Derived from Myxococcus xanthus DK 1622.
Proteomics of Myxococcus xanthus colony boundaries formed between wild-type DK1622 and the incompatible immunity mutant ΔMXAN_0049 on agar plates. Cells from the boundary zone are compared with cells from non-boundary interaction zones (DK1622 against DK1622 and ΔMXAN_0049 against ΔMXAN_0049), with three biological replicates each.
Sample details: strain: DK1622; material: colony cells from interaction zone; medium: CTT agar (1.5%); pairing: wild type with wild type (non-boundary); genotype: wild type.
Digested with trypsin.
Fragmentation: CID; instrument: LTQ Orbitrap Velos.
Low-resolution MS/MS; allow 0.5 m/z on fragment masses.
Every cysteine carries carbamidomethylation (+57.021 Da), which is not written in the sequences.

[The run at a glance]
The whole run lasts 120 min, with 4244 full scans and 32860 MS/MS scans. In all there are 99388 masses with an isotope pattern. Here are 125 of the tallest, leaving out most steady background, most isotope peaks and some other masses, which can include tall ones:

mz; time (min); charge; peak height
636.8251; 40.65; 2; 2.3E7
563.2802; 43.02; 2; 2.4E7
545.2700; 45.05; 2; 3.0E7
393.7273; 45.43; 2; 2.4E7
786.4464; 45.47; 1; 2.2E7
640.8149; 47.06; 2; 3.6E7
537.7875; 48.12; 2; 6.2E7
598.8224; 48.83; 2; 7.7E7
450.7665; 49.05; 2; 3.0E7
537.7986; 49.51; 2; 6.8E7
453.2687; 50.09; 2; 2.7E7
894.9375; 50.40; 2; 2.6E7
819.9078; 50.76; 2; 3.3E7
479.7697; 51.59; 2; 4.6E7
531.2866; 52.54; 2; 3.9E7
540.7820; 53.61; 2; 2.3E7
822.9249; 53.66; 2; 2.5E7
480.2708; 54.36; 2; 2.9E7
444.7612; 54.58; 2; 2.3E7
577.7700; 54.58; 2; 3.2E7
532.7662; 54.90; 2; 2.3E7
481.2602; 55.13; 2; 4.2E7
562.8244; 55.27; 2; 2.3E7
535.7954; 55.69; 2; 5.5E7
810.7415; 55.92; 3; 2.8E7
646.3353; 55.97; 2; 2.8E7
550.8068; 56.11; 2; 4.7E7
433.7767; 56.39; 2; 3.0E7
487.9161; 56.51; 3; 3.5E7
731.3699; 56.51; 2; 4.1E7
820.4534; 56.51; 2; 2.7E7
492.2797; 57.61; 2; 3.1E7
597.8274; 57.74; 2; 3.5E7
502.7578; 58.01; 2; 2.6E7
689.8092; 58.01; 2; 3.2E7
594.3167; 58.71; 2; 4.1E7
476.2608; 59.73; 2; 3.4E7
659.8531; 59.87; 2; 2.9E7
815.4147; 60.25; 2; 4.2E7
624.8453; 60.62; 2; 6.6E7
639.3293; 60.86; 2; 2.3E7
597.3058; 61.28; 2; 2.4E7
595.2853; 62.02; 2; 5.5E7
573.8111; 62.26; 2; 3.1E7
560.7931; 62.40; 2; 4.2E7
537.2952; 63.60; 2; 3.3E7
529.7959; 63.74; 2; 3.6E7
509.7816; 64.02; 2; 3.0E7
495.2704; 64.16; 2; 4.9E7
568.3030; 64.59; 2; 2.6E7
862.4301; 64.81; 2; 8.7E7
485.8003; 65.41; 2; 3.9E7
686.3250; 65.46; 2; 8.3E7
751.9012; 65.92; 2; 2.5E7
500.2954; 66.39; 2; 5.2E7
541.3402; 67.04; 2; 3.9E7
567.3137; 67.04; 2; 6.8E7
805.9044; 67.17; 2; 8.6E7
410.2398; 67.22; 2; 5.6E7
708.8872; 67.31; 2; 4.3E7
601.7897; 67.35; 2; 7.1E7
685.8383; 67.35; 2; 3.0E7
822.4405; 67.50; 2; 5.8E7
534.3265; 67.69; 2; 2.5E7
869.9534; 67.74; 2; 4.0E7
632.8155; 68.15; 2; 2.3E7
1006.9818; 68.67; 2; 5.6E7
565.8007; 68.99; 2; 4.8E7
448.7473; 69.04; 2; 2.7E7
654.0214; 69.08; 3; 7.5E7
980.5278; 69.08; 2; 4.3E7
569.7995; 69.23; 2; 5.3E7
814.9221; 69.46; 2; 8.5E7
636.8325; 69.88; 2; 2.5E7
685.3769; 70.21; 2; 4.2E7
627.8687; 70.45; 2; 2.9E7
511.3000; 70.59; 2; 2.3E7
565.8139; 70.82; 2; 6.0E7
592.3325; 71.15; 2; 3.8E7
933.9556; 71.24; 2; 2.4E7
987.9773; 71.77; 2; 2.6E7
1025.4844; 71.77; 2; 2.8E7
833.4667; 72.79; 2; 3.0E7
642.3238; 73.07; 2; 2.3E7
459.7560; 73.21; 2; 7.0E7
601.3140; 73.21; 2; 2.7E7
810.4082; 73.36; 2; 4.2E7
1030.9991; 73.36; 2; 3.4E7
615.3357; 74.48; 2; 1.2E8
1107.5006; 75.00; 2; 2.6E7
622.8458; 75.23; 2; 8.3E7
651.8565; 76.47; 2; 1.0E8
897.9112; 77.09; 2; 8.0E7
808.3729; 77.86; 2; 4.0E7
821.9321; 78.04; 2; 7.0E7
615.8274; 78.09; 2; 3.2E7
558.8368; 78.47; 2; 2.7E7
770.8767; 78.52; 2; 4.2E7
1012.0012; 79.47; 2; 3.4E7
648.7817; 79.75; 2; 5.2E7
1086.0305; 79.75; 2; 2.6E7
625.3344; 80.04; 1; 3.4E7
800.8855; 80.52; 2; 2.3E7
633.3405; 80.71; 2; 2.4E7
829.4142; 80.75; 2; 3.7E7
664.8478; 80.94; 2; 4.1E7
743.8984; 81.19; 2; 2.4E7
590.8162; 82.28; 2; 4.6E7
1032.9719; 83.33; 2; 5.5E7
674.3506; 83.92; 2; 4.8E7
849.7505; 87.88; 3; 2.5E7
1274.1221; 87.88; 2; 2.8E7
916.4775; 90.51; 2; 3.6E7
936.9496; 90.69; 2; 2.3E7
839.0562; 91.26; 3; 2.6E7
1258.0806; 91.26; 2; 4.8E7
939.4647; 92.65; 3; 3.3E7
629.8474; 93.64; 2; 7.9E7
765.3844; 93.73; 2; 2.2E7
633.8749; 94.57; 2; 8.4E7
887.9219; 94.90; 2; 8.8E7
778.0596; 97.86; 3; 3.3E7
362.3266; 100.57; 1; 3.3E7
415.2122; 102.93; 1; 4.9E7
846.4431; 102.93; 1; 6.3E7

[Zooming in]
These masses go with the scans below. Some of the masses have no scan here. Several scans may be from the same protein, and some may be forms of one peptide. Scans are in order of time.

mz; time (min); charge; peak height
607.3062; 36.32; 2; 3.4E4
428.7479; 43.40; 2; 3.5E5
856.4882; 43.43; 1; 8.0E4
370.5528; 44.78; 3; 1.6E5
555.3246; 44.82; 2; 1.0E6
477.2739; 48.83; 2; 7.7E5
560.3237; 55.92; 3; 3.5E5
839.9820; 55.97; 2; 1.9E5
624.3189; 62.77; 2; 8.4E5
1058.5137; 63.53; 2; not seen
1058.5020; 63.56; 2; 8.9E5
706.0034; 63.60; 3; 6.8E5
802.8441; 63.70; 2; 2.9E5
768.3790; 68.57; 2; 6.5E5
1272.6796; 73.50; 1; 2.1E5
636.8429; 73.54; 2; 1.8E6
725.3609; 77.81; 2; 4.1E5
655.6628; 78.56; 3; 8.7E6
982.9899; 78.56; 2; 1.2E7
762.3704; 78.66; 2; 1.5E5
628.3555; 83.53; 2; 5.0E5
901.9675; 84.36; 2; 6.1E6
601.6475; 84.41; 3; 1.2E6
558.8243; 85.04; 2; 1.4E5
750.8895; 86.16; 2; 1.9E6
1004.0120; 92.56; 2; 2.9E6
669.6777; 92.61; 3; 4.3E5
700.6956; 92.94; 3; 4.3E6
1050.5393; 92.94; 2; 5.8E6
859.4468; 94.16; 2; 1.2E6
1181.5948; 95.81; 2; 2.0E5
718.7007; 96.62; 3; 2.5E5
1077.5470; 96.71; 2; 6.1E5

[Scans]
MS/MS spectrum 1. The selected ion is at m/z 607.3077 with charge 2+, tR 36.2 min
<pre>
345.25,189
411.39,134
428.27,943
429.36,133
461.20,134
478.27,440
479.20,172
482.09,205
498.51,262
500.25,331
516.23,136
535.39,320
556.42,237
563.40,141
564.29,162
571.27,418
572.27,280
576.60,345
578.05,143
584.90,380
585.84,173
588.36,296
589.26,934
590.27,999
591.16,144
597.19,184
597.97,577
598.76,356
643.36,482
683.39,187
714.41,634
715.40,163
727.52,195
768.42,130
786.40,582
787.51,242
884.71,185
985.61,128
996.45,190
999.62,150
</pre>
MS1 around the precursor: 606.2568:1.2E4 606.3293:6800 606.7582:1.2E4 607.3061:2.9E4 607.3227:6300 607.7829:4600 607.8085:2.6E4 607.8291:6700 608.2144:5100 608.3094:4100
Peptide: AEEGLASQPPSK
Match confidence: very strong
Runners-up: none found
Peak annotations:
- 428.27: y4
- 429.36: y4 13C
- 500.25: b5
- 556.42: y5
- 571.27: b6
- 597.97: precursor-H2O^2
- 643.36: y6
- 714.41: y7
- 715.40: y7 13C
- 768.42: b8-H2O
- 786.40: b8
- 787.51: b8 13C

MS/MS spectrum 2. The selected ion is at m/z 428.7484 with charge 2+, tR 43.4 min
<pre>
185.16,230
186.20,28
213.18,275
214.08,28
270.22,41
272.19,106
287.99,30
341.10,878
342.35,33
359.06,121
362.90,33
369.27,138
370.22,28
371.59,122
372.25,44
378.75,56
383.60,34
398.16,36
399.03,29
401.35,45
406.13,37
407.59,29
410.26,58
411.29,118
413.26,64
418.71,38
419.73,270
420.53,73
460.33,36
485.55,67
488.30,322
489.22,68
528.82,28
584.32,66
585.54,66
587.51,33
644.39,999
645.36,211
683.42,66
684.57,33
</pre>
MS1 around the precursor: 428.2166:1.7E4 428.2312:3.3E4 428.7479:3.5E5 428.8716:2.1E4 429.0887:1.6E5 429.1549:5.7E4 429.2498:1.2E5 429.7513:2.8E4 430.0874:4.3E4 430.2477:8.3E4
Peptide: LVGVSEPR
Match confidence: very strong
Runners-up: none found
Peak annotations:
- 185.16: a2
- 213.18: b2
- 270.22: b3
- 272.19: y2
- 369.27: b4
- 370.22: b4 13C
- 372.25: y7^2
- 401.35: y3
- 419.73: precursor-H2O^2
- 488.30: y4
- 489.22: y4 13C
- 644.39: y6
- 645.36: y6 13C

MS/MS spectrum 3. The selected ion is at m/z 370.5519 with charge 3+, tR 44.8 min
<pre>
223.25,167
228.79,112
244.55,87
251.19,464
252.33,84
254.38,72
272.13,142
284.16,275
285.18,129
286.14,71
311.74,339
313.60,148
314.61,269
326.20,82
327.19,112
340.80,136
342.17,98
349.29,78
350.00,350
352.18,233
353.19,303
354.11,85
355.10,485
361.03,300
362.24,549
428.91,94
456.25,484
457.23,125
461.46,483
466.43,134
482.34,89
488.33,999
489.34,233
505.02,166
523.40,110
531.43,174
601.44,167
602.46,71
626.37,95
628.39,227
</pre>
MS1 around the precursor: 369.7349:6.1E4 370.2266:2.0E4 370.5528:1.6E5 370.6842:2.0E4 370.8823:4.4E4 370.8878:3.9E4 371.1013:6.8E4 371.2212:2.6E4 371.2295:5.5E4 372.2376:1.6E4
Relative to scan 2, the neutral mass is about 253.15 Da heavier. Recurring here: that scan's y2 and y4. Moved by the same mass: that scan's b2 to 466.43 (b4 here), b3 to 523.40 (b5 here).
Peptide: RPLVGVSEPR
Match confidence: strong
Runners-up: none found
Peak annotations:
- 272.13: y2
- 311.74: b6^2
- 349.29: b3-H2O
- 355.10: b7^2
- 428.91: y8^2
- 466.43: b4
- 488.33: y4
- 489.34: y4 13C
- 523.40: b5

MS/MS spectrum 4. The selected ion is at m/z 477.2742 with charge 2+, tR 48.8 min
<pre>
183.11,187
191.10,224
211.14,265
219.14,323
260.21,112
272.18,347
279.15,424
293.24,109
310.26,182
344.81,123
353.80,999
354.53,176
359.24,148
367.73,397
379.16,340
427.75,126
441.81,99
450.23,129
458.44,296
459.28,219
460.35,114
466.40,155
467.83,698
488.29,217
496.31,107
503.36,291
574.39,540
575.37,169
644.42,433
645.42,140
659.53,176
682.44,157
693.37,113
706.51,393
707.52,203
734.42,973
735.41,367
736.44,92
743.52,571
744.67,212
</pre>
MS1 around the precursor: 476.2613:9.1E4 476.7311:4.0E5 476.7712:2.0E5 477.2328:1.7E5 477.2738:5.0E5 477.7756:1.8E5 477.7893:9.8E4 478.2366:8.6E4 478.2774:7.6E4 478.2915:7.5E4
Against scan 2, this peptide measures about 97.05 Da heavier. Shared peaks include scan 2's y2, y4 and y6. Shifted by that mass: scan 2's b2 to 310.26 (b3 here), b4 to 466.40 (b5 here).
Peptide: PLVGVSEPR
Match confidence: very strong
Runners-up: none found
Peak annotations:
- 183.11: a2
- 211.14: b2
- 272.18: y2
- 310.26: b3
- 466.40: b5
- 467.83: precursor-H2O^2
- 488.29: y4
- 644.42: y6
- 645.42: y6 13C
- 682.44: b7
- 743.52: y7
- 744.67: y7 13C

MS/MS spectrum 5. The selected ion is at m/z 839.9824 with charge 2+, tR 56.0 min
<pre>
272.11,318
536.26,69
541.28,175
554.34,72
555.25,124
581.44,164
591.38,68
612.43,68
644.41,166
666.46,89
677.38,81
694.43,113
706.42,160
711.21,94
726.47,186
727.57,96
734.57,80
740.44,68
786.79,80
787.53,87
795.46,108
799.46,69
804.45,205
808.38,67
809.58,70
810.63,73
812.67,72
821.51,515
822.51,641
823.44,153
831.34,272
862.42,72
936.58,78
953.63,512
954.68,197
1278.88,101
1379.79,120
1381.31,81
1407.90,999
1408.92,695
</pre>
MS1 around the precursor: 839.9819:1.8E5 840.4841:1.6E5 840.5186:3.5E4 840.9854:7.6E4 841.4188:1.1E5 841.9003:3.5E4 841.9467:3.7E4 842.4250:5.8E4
Against scan 4, this peptide measures about 725.42 Da heavier. Recurring here: scan 4's y2 and y6. Moved by the same mass: scan 4's b7 to 1407.90 (b14 here).
Peptide: LISAANRPLVGVSEPR
Match confidence: very strong
Runners-up: none found
Peak annotations:
- 272.11: y2
- 555.25: y10^2
- 612.43: y11^2
- 644.41: y6
- 726.47: b7
- 727.57: b7 13C
- 831.34: precursor-H2O^2
- 953.63: y9
- 954.68: y9 13C
- 1278.88: b13
- 1407.90: b14
- 1408.92: b14 13C

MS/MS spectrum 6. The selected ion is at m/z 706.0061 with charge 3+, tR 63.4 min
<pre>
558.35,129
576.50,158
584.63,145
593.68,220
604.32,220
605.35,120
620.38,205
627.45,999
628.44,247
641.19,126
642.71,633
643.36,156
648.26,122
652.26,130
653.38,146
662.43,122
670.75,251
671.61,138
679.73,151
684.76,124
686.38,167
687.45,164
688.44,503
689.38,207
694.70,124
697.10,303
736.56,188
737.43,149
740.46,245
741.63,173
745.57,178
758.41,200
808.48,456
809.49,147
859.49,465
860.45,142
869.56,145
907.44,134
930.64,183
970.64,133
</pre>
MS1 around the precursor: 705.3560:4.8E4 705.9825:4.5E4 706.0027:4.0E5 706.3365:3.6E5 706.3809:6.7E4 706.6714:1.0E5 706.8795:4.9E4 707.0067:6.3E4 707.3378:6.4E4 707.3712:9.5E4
Peptide: ATPEESAANNNSATMPILER
Match confidence: strong
Runners-up: none found
Peak annotations:
- 627.45: y5
- 628.44: y5 13C
- 686.38: b7
- 740.46: y6-H2O
- 745.57: b15^2
- 758.41: y6
- 859.49: y7
- 860.45: y7 13C
- 930.64: y8

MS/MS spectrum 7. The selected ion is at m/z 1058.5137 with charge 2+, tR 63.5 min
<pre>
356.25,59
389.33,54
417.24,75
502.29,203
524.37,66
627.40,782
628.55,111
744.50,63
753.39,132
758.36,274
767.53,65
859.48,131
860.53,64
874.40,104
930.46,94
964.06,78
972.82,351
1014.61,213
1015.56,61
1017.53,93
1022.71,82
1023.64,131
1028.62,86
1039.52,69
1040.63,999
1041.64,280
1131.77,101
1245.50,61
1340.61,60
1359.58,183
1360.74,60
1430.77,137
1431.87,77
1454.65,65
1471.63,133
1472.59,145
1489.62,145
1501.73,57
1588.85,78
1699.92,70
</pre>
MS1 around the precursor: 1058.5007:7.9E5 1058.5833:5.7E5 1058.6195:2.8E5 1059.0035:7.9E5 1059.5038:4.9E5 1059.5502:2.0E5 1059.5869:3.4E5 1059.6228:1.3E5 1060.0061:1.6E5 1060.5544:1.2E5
Same neutral mass as scan 6, in a different charge state and at about the same time. The peaks in common include that scan's y5, y6, y7 and y8.
Peptide: ATPEESAANNNSATMPILER
Match confidence: strong
Runners-up: none found
Peak annotations:
- 417.24: y3
- 627.40: y5
- 628.55: y5 13C
- 758.36: y6
- 859.48: y7
- 860.53: y7 13C
- 930.46: y8
- 972.82: y18^2
- 1017.53: y9
- 1131.77: y10
- 1245.50: y11
- 1340.61: b14-H2O
- 1359.58: y12
- 1360.74: y12 13C
- 1430.77: y13
- 1431.87: y13 13C
- 1471.63: b15-H2O
- 1472.59: b15-NH3
- 1489.62: b15
- 1501.73: y14
- 1588.85: y15

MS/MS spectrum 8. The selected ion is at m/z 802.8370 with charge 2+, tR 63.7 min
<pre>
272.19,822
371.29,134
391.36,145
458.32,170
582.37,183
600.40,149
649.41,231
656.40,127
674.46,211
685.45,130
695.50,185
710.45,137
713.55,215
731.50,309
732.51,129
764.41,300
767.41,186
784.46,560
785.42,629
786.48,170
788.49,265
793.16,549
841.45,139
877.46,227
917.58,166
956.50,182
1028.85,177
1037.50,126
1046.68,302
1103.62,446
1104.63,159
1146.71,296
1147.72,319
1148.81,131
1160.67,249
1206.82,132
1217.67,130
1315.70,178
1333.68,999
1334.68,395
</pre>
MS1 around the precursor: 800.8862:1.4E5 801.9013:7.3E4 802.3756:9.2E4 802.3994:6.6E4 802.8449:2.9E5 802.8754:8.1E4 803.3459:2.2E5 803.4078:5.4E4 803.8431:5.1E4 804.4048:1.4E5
Peptide: SDAGGGGPELDFDDPR
Match confidence: strong
Runners-up: none found
Peak annotations:
- 272.19: y2
- 600.40: y11-H2O^2
- 649.41: y5
- 710.45: b9-H2O
- 764.41: y6
- 841.45: b10
- 877.46: y7
- 956.50: b11
- 1103.62: y9
- 1104.63: y9 13C
- 1160.67: y10
- 1217.67: y11
- 1315.70: b14-H2O
- 1333.68: b14
- 1334.68: b14 13C

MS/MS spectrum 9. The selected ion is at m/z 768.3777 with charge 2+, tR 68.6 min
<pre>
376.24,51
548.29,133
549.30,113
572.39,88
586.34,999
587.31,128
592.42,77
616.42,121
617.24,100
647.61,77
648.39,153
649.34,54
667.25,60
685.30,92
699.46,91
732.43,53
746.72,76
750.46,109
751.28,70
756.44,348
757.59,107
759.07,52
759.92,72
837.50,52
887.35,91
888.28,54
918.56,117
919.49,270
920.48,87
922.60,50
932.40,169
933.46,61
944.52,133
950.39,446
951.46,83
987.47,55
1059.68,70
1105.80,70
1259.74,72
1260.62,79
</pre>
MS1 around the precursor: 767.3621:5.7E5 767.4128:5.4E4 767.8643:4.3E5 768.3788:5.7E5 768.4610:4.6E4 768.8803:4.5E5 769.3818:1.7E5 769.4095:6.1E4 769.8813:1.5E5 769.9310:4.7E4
Peptide: YLAEDGMGLPTNVR
Match confidence: very strong
Runners-up: none found
Peak annotations:
- 586.34: y5
- 587.31: y5 13C
- 592.42: b5
- 649.34: b6
- 699.46: y6
- 756.44: y7
- 757.59: y7 13C
- 837.50: b8
- 887.35: y8
- 888.28: y8 13C
- 932.40: b9-H2O
- 933.46: b9-H2O 13C
- 944.52: y9
- 950.39: b9
- 951.46: b9 13C
- 1059.68: y10
- 1259.74: y12

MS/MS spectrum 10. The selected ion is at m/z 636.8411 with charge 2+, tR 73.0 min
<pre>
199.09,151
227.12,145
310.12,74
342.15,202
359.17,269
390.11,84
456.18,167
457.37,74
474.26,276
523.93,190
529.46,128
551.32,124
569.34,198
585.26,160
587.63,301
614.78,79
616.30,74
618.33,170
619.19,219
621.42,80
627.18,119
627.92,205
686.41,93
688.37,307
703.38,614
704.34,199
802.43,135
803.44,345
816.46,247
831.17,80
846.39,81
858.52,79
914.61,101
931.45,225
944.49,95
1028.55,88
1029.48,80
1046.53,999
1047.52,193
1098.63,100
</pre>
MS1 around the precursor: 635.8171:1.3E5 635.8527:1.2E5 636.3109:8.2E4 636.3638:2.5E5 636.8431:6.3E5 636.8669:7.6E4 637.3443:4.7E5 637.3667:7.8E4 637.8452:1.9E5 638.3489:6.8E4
Peptide: LLDQDTLDALR
Match confidence: very strong
Runners-up: none found
Peak annotations:
- 199.09: a2
- 227.12: b2
- 342.15: b3
- 359.17: y3
- 456.18: y4-H2O
- 474.26: y4
- 523.93: y9^2
- 569.34: y5-H2O
- 585.26: b5
- 627.92: precursor-H2O^2
- 686.41: b6
- 688.37: y6
- 803.44: y7
- 931.45: y8
- 1028.55: y9-H2O
- 1046.53: y9
- 1047.52: y9 13C
- 1098.63: b10

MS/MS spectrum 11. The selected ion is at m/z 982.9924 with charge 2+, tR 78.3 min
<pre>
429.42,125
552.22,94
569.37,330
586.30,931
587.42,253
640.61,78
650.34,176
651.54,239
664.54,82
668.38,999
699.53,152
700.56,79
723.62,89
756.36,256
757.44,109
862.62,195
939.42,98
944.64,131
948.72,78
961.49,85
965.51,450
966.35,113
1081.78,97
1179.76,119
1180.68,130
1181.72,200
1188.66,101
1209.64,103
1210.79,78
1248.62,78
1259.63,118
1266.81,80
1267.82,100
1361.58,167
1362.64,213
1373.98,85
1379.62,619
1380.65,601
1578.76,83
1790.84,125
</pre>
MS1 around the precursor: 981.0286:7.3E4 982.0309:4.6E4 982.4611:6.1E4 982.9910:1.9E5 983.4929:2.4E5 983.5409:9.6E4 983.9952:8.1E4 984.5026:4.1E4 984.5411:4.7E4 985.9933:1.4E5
Relative to scan 9, the neutral mass is about 429.23 Da heavier. Shared peaks include scan 9's y5, y6, y7, y9 and y12. Shifted by that mass: that scan's b8 to 1266.81 (b12 here), b9 to 1379.62 (b13 here).
Peptide: TVQTYLAEDGMGLPTNVR
Match confidence: strong
Runners-up: none found
Peak annotations:
- 569.37: y5-NH3
- 586.30: y5
- 587.42: y5 13C
- 699.53: y6
- 700.56: y6 13C
- 756.36: y7
- 757.44: y7 13C
- 944.64: y9
- 1188.66: y11
- 1209.64: b11
- 1210.79: b11 13C
- 1248.62: b12-H2O
- 1259.63: y12
- 1266.81: b12
- 1361.58: b13-H2O
- 1362.64: b13-NH3
- 1379.62: b13
- 1380.65: b13 13C
- 1790.84: b17

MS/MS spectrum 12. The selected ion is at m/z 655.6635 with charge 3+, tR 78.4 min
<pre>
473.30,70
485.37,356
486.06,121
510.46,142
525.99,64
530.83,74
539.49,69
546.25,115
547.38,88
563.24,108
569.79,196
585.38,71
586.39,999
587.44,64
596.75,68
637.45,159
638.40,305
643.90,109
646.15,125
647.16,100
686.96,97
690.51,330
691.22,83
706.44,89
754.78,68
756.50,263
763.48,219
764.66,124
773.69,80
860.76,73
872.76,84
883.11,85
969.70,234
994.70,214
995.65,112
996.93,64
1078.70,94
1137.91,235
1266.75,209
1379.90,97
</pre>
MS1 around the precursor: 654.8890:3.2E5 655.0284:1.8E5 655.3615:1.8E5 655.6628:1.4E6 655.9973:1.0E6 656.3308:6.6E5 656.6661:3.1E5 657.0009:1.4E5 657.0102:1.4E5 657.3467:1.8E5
Same neutral mass as scan 11, in a different charge state and at about the same time. Shared peaks include scan 11's b12, b13, y5 and y7.
Peptide: TVQTYLAEDGMGLPTNVR
Match confidence: strong
Runners-up: none found
Peak annotations:
- 586.39: y5
- 587.44: y5 13C
- 686.96: y13^2
- 690.51: b13^2
- 706.44: b6
- 756.50: y7
- 883.11: y16^2
- 1078.70: b10
- 1266.75: b12
- 1379.90: b13

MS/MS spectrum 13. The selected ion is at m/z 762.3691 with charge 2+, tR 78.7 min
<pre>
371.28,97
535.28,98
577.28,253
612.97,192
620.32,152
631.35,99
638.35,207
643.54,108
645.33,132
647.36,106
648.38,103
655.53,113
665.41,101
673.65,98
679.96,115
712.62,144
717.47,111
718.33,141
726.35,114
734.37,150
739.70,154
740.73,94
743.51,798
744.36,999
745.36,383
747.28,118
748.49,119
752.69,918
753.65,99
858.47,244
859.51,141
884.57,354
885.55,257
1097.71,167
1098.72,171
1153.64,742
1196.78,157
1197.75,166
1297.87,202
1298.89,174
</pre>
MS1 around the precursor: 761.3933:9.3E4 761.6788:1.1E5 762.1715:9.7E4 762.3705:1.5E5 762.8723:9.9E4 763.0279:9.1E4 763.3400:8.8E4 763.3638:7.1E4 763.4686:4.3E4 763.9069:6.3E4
Peptide: VAEAPMENFGGFVR
Match confidence: strong
Runners-up: none found
Peak annotations:
- 371.28: b4
- 535.28: y5
- 577.28: y10^2
- 612.97: y11^2
- 665.41: y6-NH3
- 1153.64: y10

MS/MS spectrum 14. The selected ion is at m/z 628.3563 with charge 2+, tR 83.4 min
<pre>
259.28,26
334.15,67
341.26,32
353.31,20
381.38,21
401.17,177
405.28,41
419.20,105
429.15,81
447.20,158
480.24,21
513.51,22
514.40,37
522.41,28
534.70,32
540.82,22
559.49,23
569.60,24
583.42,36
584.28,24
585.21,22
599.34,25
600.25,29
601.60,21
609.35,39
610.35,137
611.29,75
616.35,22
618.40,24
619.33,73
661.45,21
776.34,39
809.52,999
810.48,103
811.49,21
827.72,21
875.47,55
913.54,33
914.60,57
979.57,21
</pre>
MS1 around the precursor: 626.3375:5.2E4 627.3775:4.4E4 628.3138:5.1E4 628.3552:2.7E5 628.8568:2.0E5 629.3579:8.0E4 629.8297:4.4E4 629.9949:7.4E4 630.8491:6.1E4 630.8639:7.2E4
Peptide: EFGIPEPLVVR
Match confidence: weak
Runners-up: none found
Peak annotations:
- 334.15: b3
- 405.28: y7^2
- 419.20: a4
- 429.15: b4-H2O
- 447.20: b4
- 583.42: y5
- 809.52: y7
- 810.48: y7 13C
- 979.57: y9

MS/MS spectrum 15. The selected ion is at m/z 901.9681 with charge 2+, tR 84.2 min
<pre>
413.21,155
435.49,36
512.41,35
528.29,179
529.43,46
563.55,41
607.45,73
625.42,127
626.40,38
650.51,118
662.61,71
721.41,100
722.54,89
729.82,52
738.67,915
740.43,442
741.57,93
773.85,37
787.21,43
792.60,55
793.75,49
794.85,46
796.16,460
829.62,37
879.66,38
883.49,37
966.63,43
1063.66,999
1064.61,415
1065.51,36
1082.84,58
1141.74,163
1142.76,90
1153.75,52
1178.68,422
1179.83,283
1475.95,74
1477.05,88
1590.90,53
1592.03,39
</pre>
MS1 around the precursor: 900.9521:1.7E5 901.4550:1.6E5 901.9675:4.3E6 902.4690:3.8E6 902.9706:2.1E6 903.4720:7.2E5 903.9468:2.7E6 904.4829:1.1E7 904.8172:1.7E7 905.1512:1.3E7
Peptide: IVDPSLDPSSAASQFLR
Match confidence: very strong
Runners-up: none found
Peak annotations:
- 435.49: y3
- 512.41: b5
- 563.55: y4
- 607.45: b6-H2O
- 625.42: b6
- 626.40: b6 13C
- 650.51: y5
- 721.41: y6
- 738.67: y14^2
- 740.43: b7
- 741.57: b7 13C
- 787.21: y15-H2O^2
- 792.60: y7
- 796.16: y15^2
- 879.66: y8
- 966.63: y9
- 1063.66: y10
- 1064.61: y10 13C
- 1082.84: b11
- 1153.75: b12
- 1178.68: y11
- 1179.83: y11 13C
- 1475.95: y14
- 1590.90: y15
- 1592.03: y15 13C

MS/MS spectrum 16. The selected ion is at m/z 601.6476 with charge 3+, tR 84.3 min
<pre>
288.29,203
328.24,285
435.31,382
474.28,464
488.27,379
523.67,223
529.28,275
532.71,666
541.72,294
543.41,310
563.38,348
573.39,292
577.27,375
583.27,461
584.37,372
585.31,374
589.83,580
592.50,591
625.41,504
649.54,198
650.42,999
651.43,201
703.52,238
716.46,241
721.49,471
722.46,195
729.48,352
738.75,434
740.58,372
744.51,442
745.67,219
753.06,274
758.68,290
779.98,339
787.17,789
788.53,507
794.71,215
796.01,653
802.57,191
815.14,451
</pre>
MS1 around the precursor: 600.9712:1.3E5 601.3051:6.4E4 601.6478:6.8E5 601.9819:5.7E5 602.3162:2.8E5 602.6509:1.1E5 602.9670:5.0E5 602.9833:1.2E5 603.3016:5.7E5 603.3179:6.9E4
The same neutral mass as scan 15, in a different charge state and at about the same time. Recurring here: that scan's b6, b7, y3, y4, y5, y6, y14^2 and y15^2.
Peptide: IVDPSLDPSSAASQFLR
Match confidence: very strong
Runners-up: none found
Peak annotations:
- 288.29: y2
- 328.24: b3
- 435.31: y3
- 532.71: y10^2 or b11-H2O^2
- 541.72: b11^2
- 563.38: y4
- 577.27: b12^2
- 589.83: y11^2
- 625.41: b6
- 650.42: y5
- 651.43: y5 13C
- 703.52: y6-H2O
- 721.49: y6
- 738.75: y14^2
- 740.58: b7
- 758.68: b15^2
- 796.01: y15^2
- 815.14: b16^2

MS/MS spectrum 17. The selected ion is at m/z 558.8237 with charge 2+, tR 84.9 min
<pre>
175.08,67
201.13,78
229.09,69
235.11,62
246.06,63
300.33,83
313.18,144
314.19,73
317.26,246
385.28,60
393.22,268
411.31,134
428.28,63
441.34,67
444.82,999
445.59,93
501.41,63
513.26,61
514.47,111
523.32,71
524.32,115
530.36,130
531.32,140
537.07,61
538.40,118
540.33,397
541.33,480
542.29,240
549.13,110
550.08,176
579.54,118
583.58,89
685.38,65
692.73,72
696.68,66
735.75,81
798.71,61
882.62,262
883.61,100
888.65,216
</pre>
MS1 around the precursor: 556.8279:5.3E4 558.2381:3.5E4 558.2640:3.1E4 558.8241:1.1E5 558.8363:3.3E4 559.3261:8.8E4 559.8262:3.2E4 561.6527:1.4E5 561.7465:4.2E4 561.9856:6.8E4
Peptide: DIPVIFISGR
Match confidence: very strong
Runners-up: none found
Peak annotations:
- 175.08: y1
- 201.13: a2
- 229.09: b2
- 444.82: y8^2
- 501.41: y9^2
- 538.40: b5
- 550.08: precursor-H2O^2
- 579.54: y5
- 685.38: b6
- 798.71: b7
- 888.65: y8

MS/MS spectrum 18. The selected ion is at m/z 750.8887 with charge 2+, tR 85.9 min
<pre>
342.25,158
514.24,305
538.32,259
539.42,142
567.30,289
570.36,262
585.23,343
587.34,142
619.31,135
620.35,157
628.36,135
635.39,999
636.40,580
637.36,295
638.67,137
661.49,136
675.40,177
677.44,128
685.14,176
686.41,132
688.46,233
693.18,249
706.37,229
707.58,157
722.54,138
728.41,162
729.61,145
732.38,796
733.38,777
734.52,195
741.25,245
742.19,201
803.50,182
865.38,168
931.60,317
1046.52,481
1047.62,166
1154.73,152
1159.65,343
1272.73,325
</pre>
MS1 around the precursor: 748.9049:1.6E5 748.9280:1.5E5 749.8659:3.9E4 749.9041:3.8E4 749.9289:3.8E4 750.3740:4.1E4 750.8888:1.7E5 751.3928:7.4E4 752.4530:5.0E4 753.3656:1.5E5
Relative to scan 10, the neutral mass is about 228.10 Da heavier. Recurring here: scan 10's y6, y7, y8 and y9. Moved by the same mass: that scan's b3 to 570.36 (b5 here), y3 to 587.34 (y5 here).
Peptide: PMLLDQDTLDALR
Match confidence: very strong
Runners-up: none found
Peak annotations:
- 342.25: b3
- 570.36: b5
- 587.34: y5
- 688.46: y6
- 803.50: y7
- 931.60: y8
- 1046.52: y9
- 1047.62: y9 13C
- 1159.65: y10
- 1272.73: y11

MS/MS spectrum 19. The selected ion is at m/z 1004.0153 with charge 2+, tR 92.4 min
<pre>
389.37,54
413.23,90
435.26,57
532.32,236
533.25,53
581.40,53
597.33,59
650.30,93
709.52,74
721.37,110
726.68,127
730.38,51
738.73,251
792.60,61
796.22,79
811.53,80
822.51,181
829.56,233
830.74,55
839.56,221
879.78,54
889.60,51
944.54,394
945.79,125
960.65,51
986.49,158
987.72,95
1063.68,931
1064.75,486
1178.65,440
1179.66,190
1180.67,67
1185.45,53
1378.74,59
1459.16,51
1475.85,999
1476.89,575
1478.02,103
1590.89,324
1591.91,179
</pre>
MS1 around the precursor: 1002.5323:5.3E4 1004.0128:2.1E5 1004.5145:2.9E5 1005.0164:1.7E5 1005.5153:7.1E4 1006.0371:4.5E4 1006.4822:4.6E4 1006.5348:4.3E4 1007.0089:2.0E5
Against scan 15, this peptide measures about 204.09 Da heavier. The peaks in common include that scan's y6, y7, y10, y11, y14, y14^2, y15 and y15^2. Moved by the same mass: that scan's b6 to 829.56 (b8 here), b7 to 944.54 (b9 here).
Peptide: FGIVDPSLDPSSAASQFLR
Match confidence: very strong
Runners-up: none found
Peak annotations:
- 389.37: a4
- 435.26: y3
- 532.32: b5
- 533.25: b5 13C
- 650.30: y5
- 721.37: y6
- 738.73: y14^2
- 792.60: y7
- 796.22: y15^2
- 811.53: b8-H2O
- 829.56: b8
- 830.74: b8 13C
- 944.54: b9
- 1063.68: y10
- 1064.75: y10 13C
- 1178.65: y11
- 1179.66: y11 13C
- 1378.74: y13
- 1475.85: y14
- 1476.89: y14 13C
- 1590.89: y15
- 1591.91: y15 13C

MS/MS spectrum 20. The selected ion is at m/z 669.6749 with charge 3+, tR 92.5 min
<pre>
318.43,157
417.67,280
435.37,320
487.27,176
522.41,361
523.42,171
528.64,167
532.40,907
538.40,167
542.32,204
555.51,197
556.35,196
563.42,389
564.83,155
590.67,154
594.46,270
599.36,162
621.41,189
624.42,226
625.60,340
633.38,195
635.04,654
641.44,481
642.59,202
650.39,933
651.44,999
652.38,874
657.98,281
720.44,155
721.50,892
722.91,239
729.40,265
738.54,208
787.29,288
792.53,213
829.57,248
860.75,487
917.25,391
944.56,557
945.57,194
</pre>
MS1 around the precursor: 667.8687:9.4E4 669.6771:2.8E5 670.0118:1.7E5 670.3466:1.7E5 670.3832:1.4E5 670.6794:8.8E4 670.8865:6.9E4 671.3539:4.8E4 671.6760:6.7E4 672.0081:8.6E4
The same neutral mass as scan 19, at another charge and at about the same time. The peaks in common include that scan's b8, b9, y3, y5, y6, y7 and y14^2.
Peptide: FGIVDPSLDPSSAASQFLR
Match confidence: very strong
Runners-up: none found
Peak annotations:
- 435.37: y3
- 532.40: b5 or y10^2
- 563.42: y4
- 564.83: b11^2
- 599.36: b12-H2O^2
- 633.38: y5-NH3
- 635.04: b13-H2O^2
- 650.39: y5
- 721.50: y6
- 722.91: b15^2
- 738.54: y14^2
- 792.53: y7
- 829.57: b8
- 860.75: b17^2
- 917.25: b18^2
- 944.56: b9
- 945.57: b9 13C

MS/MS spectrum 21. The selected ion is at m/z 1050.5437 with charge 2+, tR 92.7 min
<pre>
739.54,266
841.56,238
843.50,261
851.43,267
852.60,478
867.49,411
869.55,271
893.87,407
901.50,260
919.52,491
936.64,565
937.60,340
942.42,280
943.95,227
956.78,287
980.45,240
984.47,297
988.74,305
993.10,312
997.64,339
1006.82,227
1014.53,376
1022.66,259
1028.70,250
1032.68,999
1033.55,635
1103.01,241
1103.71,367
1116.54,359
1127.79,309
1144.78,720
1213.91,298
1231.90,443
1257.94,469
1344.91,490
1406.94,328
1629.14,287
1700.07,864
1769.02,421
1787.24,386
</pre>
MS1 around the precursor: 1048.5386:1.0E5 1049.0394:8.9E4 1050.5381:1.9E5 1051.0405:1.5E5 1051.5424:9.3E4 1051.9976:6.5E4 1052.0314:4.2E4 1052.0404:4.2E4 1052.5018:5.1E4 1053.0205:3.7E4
Peptide: NTAQNQVIQFLNTGVASPTP
Match confidence: strong
Runners-up: none found
Peak annotations:
- 739.54: b7-NH3
- 841.56: a8
- 843.50: y9
- 852.60: b8-NH3
- 869.55: b8
- 956.78: y10
- 997.64: b9
- 1103.71: y11
- 1144.78: b10
- 1231.90: y12
- 1257.94: b11
- 1344.91: y13
- 1629.14: b15
- 1700.07: b16

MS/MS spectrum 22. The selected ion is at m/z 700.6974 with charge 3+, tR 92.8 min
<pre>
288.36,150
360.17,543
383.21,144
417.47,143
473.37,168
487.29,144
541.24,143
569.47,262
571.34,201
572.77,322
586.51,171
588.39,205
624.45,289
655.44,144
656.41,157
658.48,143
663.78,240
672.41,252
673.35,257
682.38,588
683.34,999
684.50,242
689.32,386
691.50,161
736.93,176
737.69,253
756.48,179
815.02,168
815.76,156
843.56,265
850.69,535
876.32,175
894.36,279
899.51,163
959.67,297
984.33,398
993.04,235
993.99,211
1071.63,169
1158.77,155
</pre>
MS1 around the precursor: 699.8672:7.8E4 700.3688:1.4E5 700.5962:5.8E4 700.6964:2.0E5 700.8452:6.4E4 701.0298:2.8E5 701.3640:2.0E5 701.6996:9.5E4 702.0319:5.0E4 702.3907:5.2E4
Peptide: NTAQNQVIQFLNTGVASPTP
Match confidence: weak
Runners-up: none found
Peak annotations:
- 383.21: y4-H2O
- 571.34: y6
- 572.77: b10^2
- 736.93: b13^2
- 756.48: b7
- 815.02: b15^2
- 843.56: y9
- 850.69: b16^2
- 894.36: b17^2
- 984.33: b19-H2O^2
- 993.04: b19^2

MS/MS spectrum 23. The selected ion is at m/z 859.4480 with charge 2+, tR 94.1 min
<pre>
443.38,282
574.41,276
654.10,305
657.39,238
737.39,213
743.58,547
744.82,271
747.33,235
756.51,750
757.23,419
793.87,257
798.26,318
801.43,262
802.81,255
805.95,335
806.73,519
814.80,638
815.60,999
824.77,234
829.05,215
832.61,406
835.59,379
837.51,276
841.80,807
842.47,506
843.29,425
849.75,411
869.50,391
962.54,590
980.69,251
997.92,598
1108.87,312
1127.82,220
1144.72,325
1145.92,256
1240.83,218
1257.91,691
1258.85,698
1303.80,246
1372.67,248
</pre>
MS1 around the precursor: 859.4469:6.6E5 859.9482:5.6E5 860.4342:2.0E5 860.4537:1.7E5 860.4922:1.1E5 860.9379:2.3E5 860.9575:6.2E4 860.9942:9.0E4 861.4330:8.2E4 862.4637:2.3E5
Relative to scan 21, the neutral mass is about 382.19 Da lighter. Shared peaks include scan 21's b8, b10 and b11. Moved by the same mass: scan 21's y10 to 574.41 (y6 here), y12 to 849.75 (y8 here), y13 to 962.54 (y9 here).
Peptide: NTAQNQVIQFLNTGVA
Match confidence: strong
Runners-up: none found
Peak annotations:
- 443.38: y5-H2O
- 574.41: y6
- 657.39: b6
- 756.51: b7
- 849.75: y8
- 869.50: b8
- 962.54: y9
- 980.69: b9-NH3
- 1127.82: b10-NH3
- 1144.72: b10
- 1145.92: b10 13C
- 1240.83: b11-NH3
- 1257.91: b11
- 1303.80: y12

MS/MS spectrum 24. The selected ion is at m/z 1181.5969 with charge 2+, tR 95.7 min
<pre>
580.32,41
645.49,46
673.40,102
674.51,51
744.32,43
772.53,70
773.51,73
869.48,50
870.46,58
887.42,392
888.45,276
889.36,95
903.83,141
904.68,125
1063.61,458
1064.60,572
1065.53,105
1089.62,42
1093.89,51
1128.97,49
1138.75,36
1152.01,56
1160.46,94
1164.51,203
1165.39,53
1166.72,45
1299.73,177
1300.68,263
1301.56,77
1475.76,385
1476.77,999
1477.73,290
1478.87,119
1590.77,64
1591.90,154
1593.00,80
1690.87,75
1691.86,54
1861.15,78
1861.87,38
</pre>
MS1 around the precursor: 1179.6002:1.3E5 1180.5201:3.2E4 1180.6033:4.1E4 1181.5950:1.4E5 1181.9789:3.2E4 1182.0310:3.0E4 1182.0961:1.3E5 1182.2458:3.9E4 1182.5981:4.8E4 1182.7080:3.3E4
Relative to scan 19, this peptide measures about 355.16 Da heavier. Shared peaks include scan 19's y10, y14 and y15. Moved by the same mass: that scan's b5 to 887.42 (b8 here), b9 to 1299.73 (b12 here).
Peptide: HAFFGIVDPSLDPSSAASQFLR
Match confidence: weak
Runners-up: none found
Peak annotations:
- 645.49: a6
- 673.40: b6
- 674.51: b6 13C
- 744.32: a7
- 772.53: b7
- 869.48: b8-H2O
- 870.46: b8-NH3
- 887.42: b8
- 888.45: b8 13C
- 1063.61: y10
- 1166.72: b11-H2O
- 1299.73: b12
- 1475.76: y14
- 1590.77: y15

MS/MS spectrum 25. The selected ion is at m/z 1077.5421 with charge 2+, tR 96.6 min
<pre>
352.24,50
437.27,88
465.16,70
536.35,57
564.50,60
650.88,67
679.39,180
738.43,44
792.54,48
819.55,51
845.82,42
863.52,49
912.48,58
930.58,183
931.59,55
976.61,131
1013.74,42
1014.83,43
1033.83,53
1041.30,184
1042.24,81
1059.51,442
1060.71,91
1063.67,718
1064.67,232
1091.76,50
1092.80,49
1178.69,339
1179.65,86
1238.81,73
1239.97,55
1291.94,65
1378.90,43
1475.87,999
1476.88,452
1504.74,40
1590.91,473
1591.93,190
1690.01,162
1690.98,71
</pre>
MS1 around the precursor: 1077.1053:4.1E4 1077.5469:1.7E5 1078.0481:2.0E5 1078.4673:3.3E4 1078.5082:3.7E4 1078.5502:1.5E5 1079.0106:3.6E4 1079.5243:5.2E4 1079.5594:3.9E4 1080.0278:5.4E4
Compared with scan 19, the neutral mass is about 147.05 Da heavier. Shared peaks include scan 19's y7, y10, y11, y13, y14, y14^2 and y15. Moved by the same mass: scan 19's b5 to 679.39 (b6 here), b8 to 976.61 (b9 here), b9 to 1091.76 (b10 here).
Peptide: FFGIVDPSLDPSSAASQFLR
Match confidence: very strong
Runners-up: none found
Peak annotations:
- 352.24: b3
- 437.27: a4
- 465.16: b4
- 536.35: a5
- 564.50: b5
- 679.39: b6
- 738.43: y14^2
- 792.54: y7
- 863.52: b8
- 930.58: y18^2
- 976.61: b9
- 1063.67: y10
- 1064.67: y10 13C
- 1091.76: b10
- 1178.69: y11
- 1179.65: y11 13C
- 1291.94: y12
- 1378.90: y13
- 1475.87: y14
- 1476.88: y14 13C
- 1504.74: b15
- 1590.91: y15
- 1690.01: y16
- 1690.98: y16 13C

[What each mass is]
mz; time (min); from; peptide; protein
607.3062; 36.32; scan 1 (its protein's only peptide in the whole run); AEEGLASQPPSK; Long-chain-fatty-acid--CoA ligase (Q1D6L1) (rests on one peptide)
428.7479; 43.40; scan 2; LVGVSEPR; Lipoprotein (Q1CWS1)
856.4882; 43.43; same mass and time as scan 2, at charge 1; LVGVSEPR; Lipoprotein (Q1CWS1)
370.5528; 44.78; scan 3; RPLVGVSEPR; Lipoprotein (Q1CWS1)
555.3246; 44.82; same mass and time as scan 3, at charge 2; RPLVGVSEPR; Lipoprotein (Q1CWS1)
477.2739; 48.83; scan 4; PLVGVSEPR; Lipoprotein (Q1CWS1)
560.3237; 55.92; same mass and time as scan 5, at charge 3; LISAANRPLVGVSEPR; Lipoprotein (Q1CWS1)
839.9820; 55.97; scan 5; LISAANRPLVGVSEPR; Lipoprotein (Q1CWS1)
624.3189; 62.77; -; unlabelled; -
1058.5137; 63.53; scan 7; ATPEESAANNNSATMPILER; agmO
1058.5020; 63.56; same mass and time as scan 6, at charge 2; ATPEESAANNNSATMPILER; agmO
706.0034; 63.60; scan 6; ATPEESAANNNSATMPILER; agmO
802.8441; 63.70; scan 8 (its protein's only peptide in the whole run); SDAGGGGPELDFDDPR; TadE-like domain-containing protein (Q1DD67) (rests on one peptide)
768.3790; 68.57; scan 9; YLAEDGMGLPTNVR; Lipoprotein (Q1CWS1)
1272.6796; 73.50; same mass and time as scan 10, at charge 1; LLDQDTLDALR; agmO
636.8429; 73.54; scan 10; LLDQDTLDALR; agmO
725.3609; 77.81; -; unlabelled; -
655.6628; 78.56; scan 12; TVQTYLAEDGMGLPTNVR; Lipoprotein (Q1CWS1)
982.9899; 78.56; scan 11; TVQTYLAEDGMGLPTNVR; Lipoprotein (Q1CWS1)
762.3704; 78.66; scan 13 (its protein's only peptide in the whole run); VAEAPMENFGGFVR; Amidohydrolase 3 domain-containing protein (Q1DA79) (rests on one peptide)
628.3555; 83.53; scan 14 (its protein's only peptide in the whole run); EFGIPEPLVVR (uncertain); Uncharacterized protein (Q1D5P2), if the peptide is right (rests on one peptide)
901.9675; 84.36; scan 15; IVDPSLDPSSAASQFLR; Lipoprotein (Q1CWS1)
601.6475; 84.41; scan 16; IVDPSLDPSSAASQFLR; Lipoprotein (Q1CWS1)
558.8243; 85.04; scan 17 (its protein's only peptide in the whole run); DIPVIFISGR; Response regulator (Q1D3G2) (rests on one peptide)
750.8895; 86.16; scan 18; PMLLDQDTLDALR; agmO
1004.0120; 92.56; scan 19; FGIVDPSLDPSSAASQFLR; Lipoprotein (Q1CWS1)
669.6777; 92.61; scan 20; FGIVDPSLDPSSAASQFLR; Lipoprotein (Q1CWS1)
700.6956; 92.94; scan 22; NTAQNQVIQFLNTGVASPTP (uncertain); Lipoprotein (Q1CWS1), if the peptide is right
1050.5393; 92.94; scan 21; NTAQNQVIQFLNTGVASPTP; Lipoprotein (Q1CWS1)
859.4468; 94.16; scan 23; NTAQNQVIQFLNTGVA; Lipoprotein (Q1CWS1)
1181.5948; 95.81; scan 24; HAFFGIVDPSLDPSSAASQFLR (uncertain); Lipoprotein (Q1CWS1), if the peptide is right
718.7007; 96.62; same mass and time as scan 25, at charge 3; FFGIVDPSLDPSSAASQFLR; Lipoprotein (Q1CWS1)
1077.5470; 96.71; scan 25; FFGIVDPSLDPSSAASQFLR; Lipoprotein (Q1CWS1)

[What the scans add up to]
- Scans 2, 3, 4, 5, 9, 11, 12, 15, 16, 19, 20, 21, 23 and 25: 11 peptides of Lipoprotein (MXAN_7039, Q1CWS1). These scans cover residues 937-970, 973-992 and 996-1015 of its 1015 residues. Scans 22 and 24 may belong here too.
- Scans 6, 7, 10 and 18: 3 peptides of Adventurous gliding motility protein AgmO (agmO, Q1D9B6). These scans cover residues 48-67 and 145-157 of its 184 residues.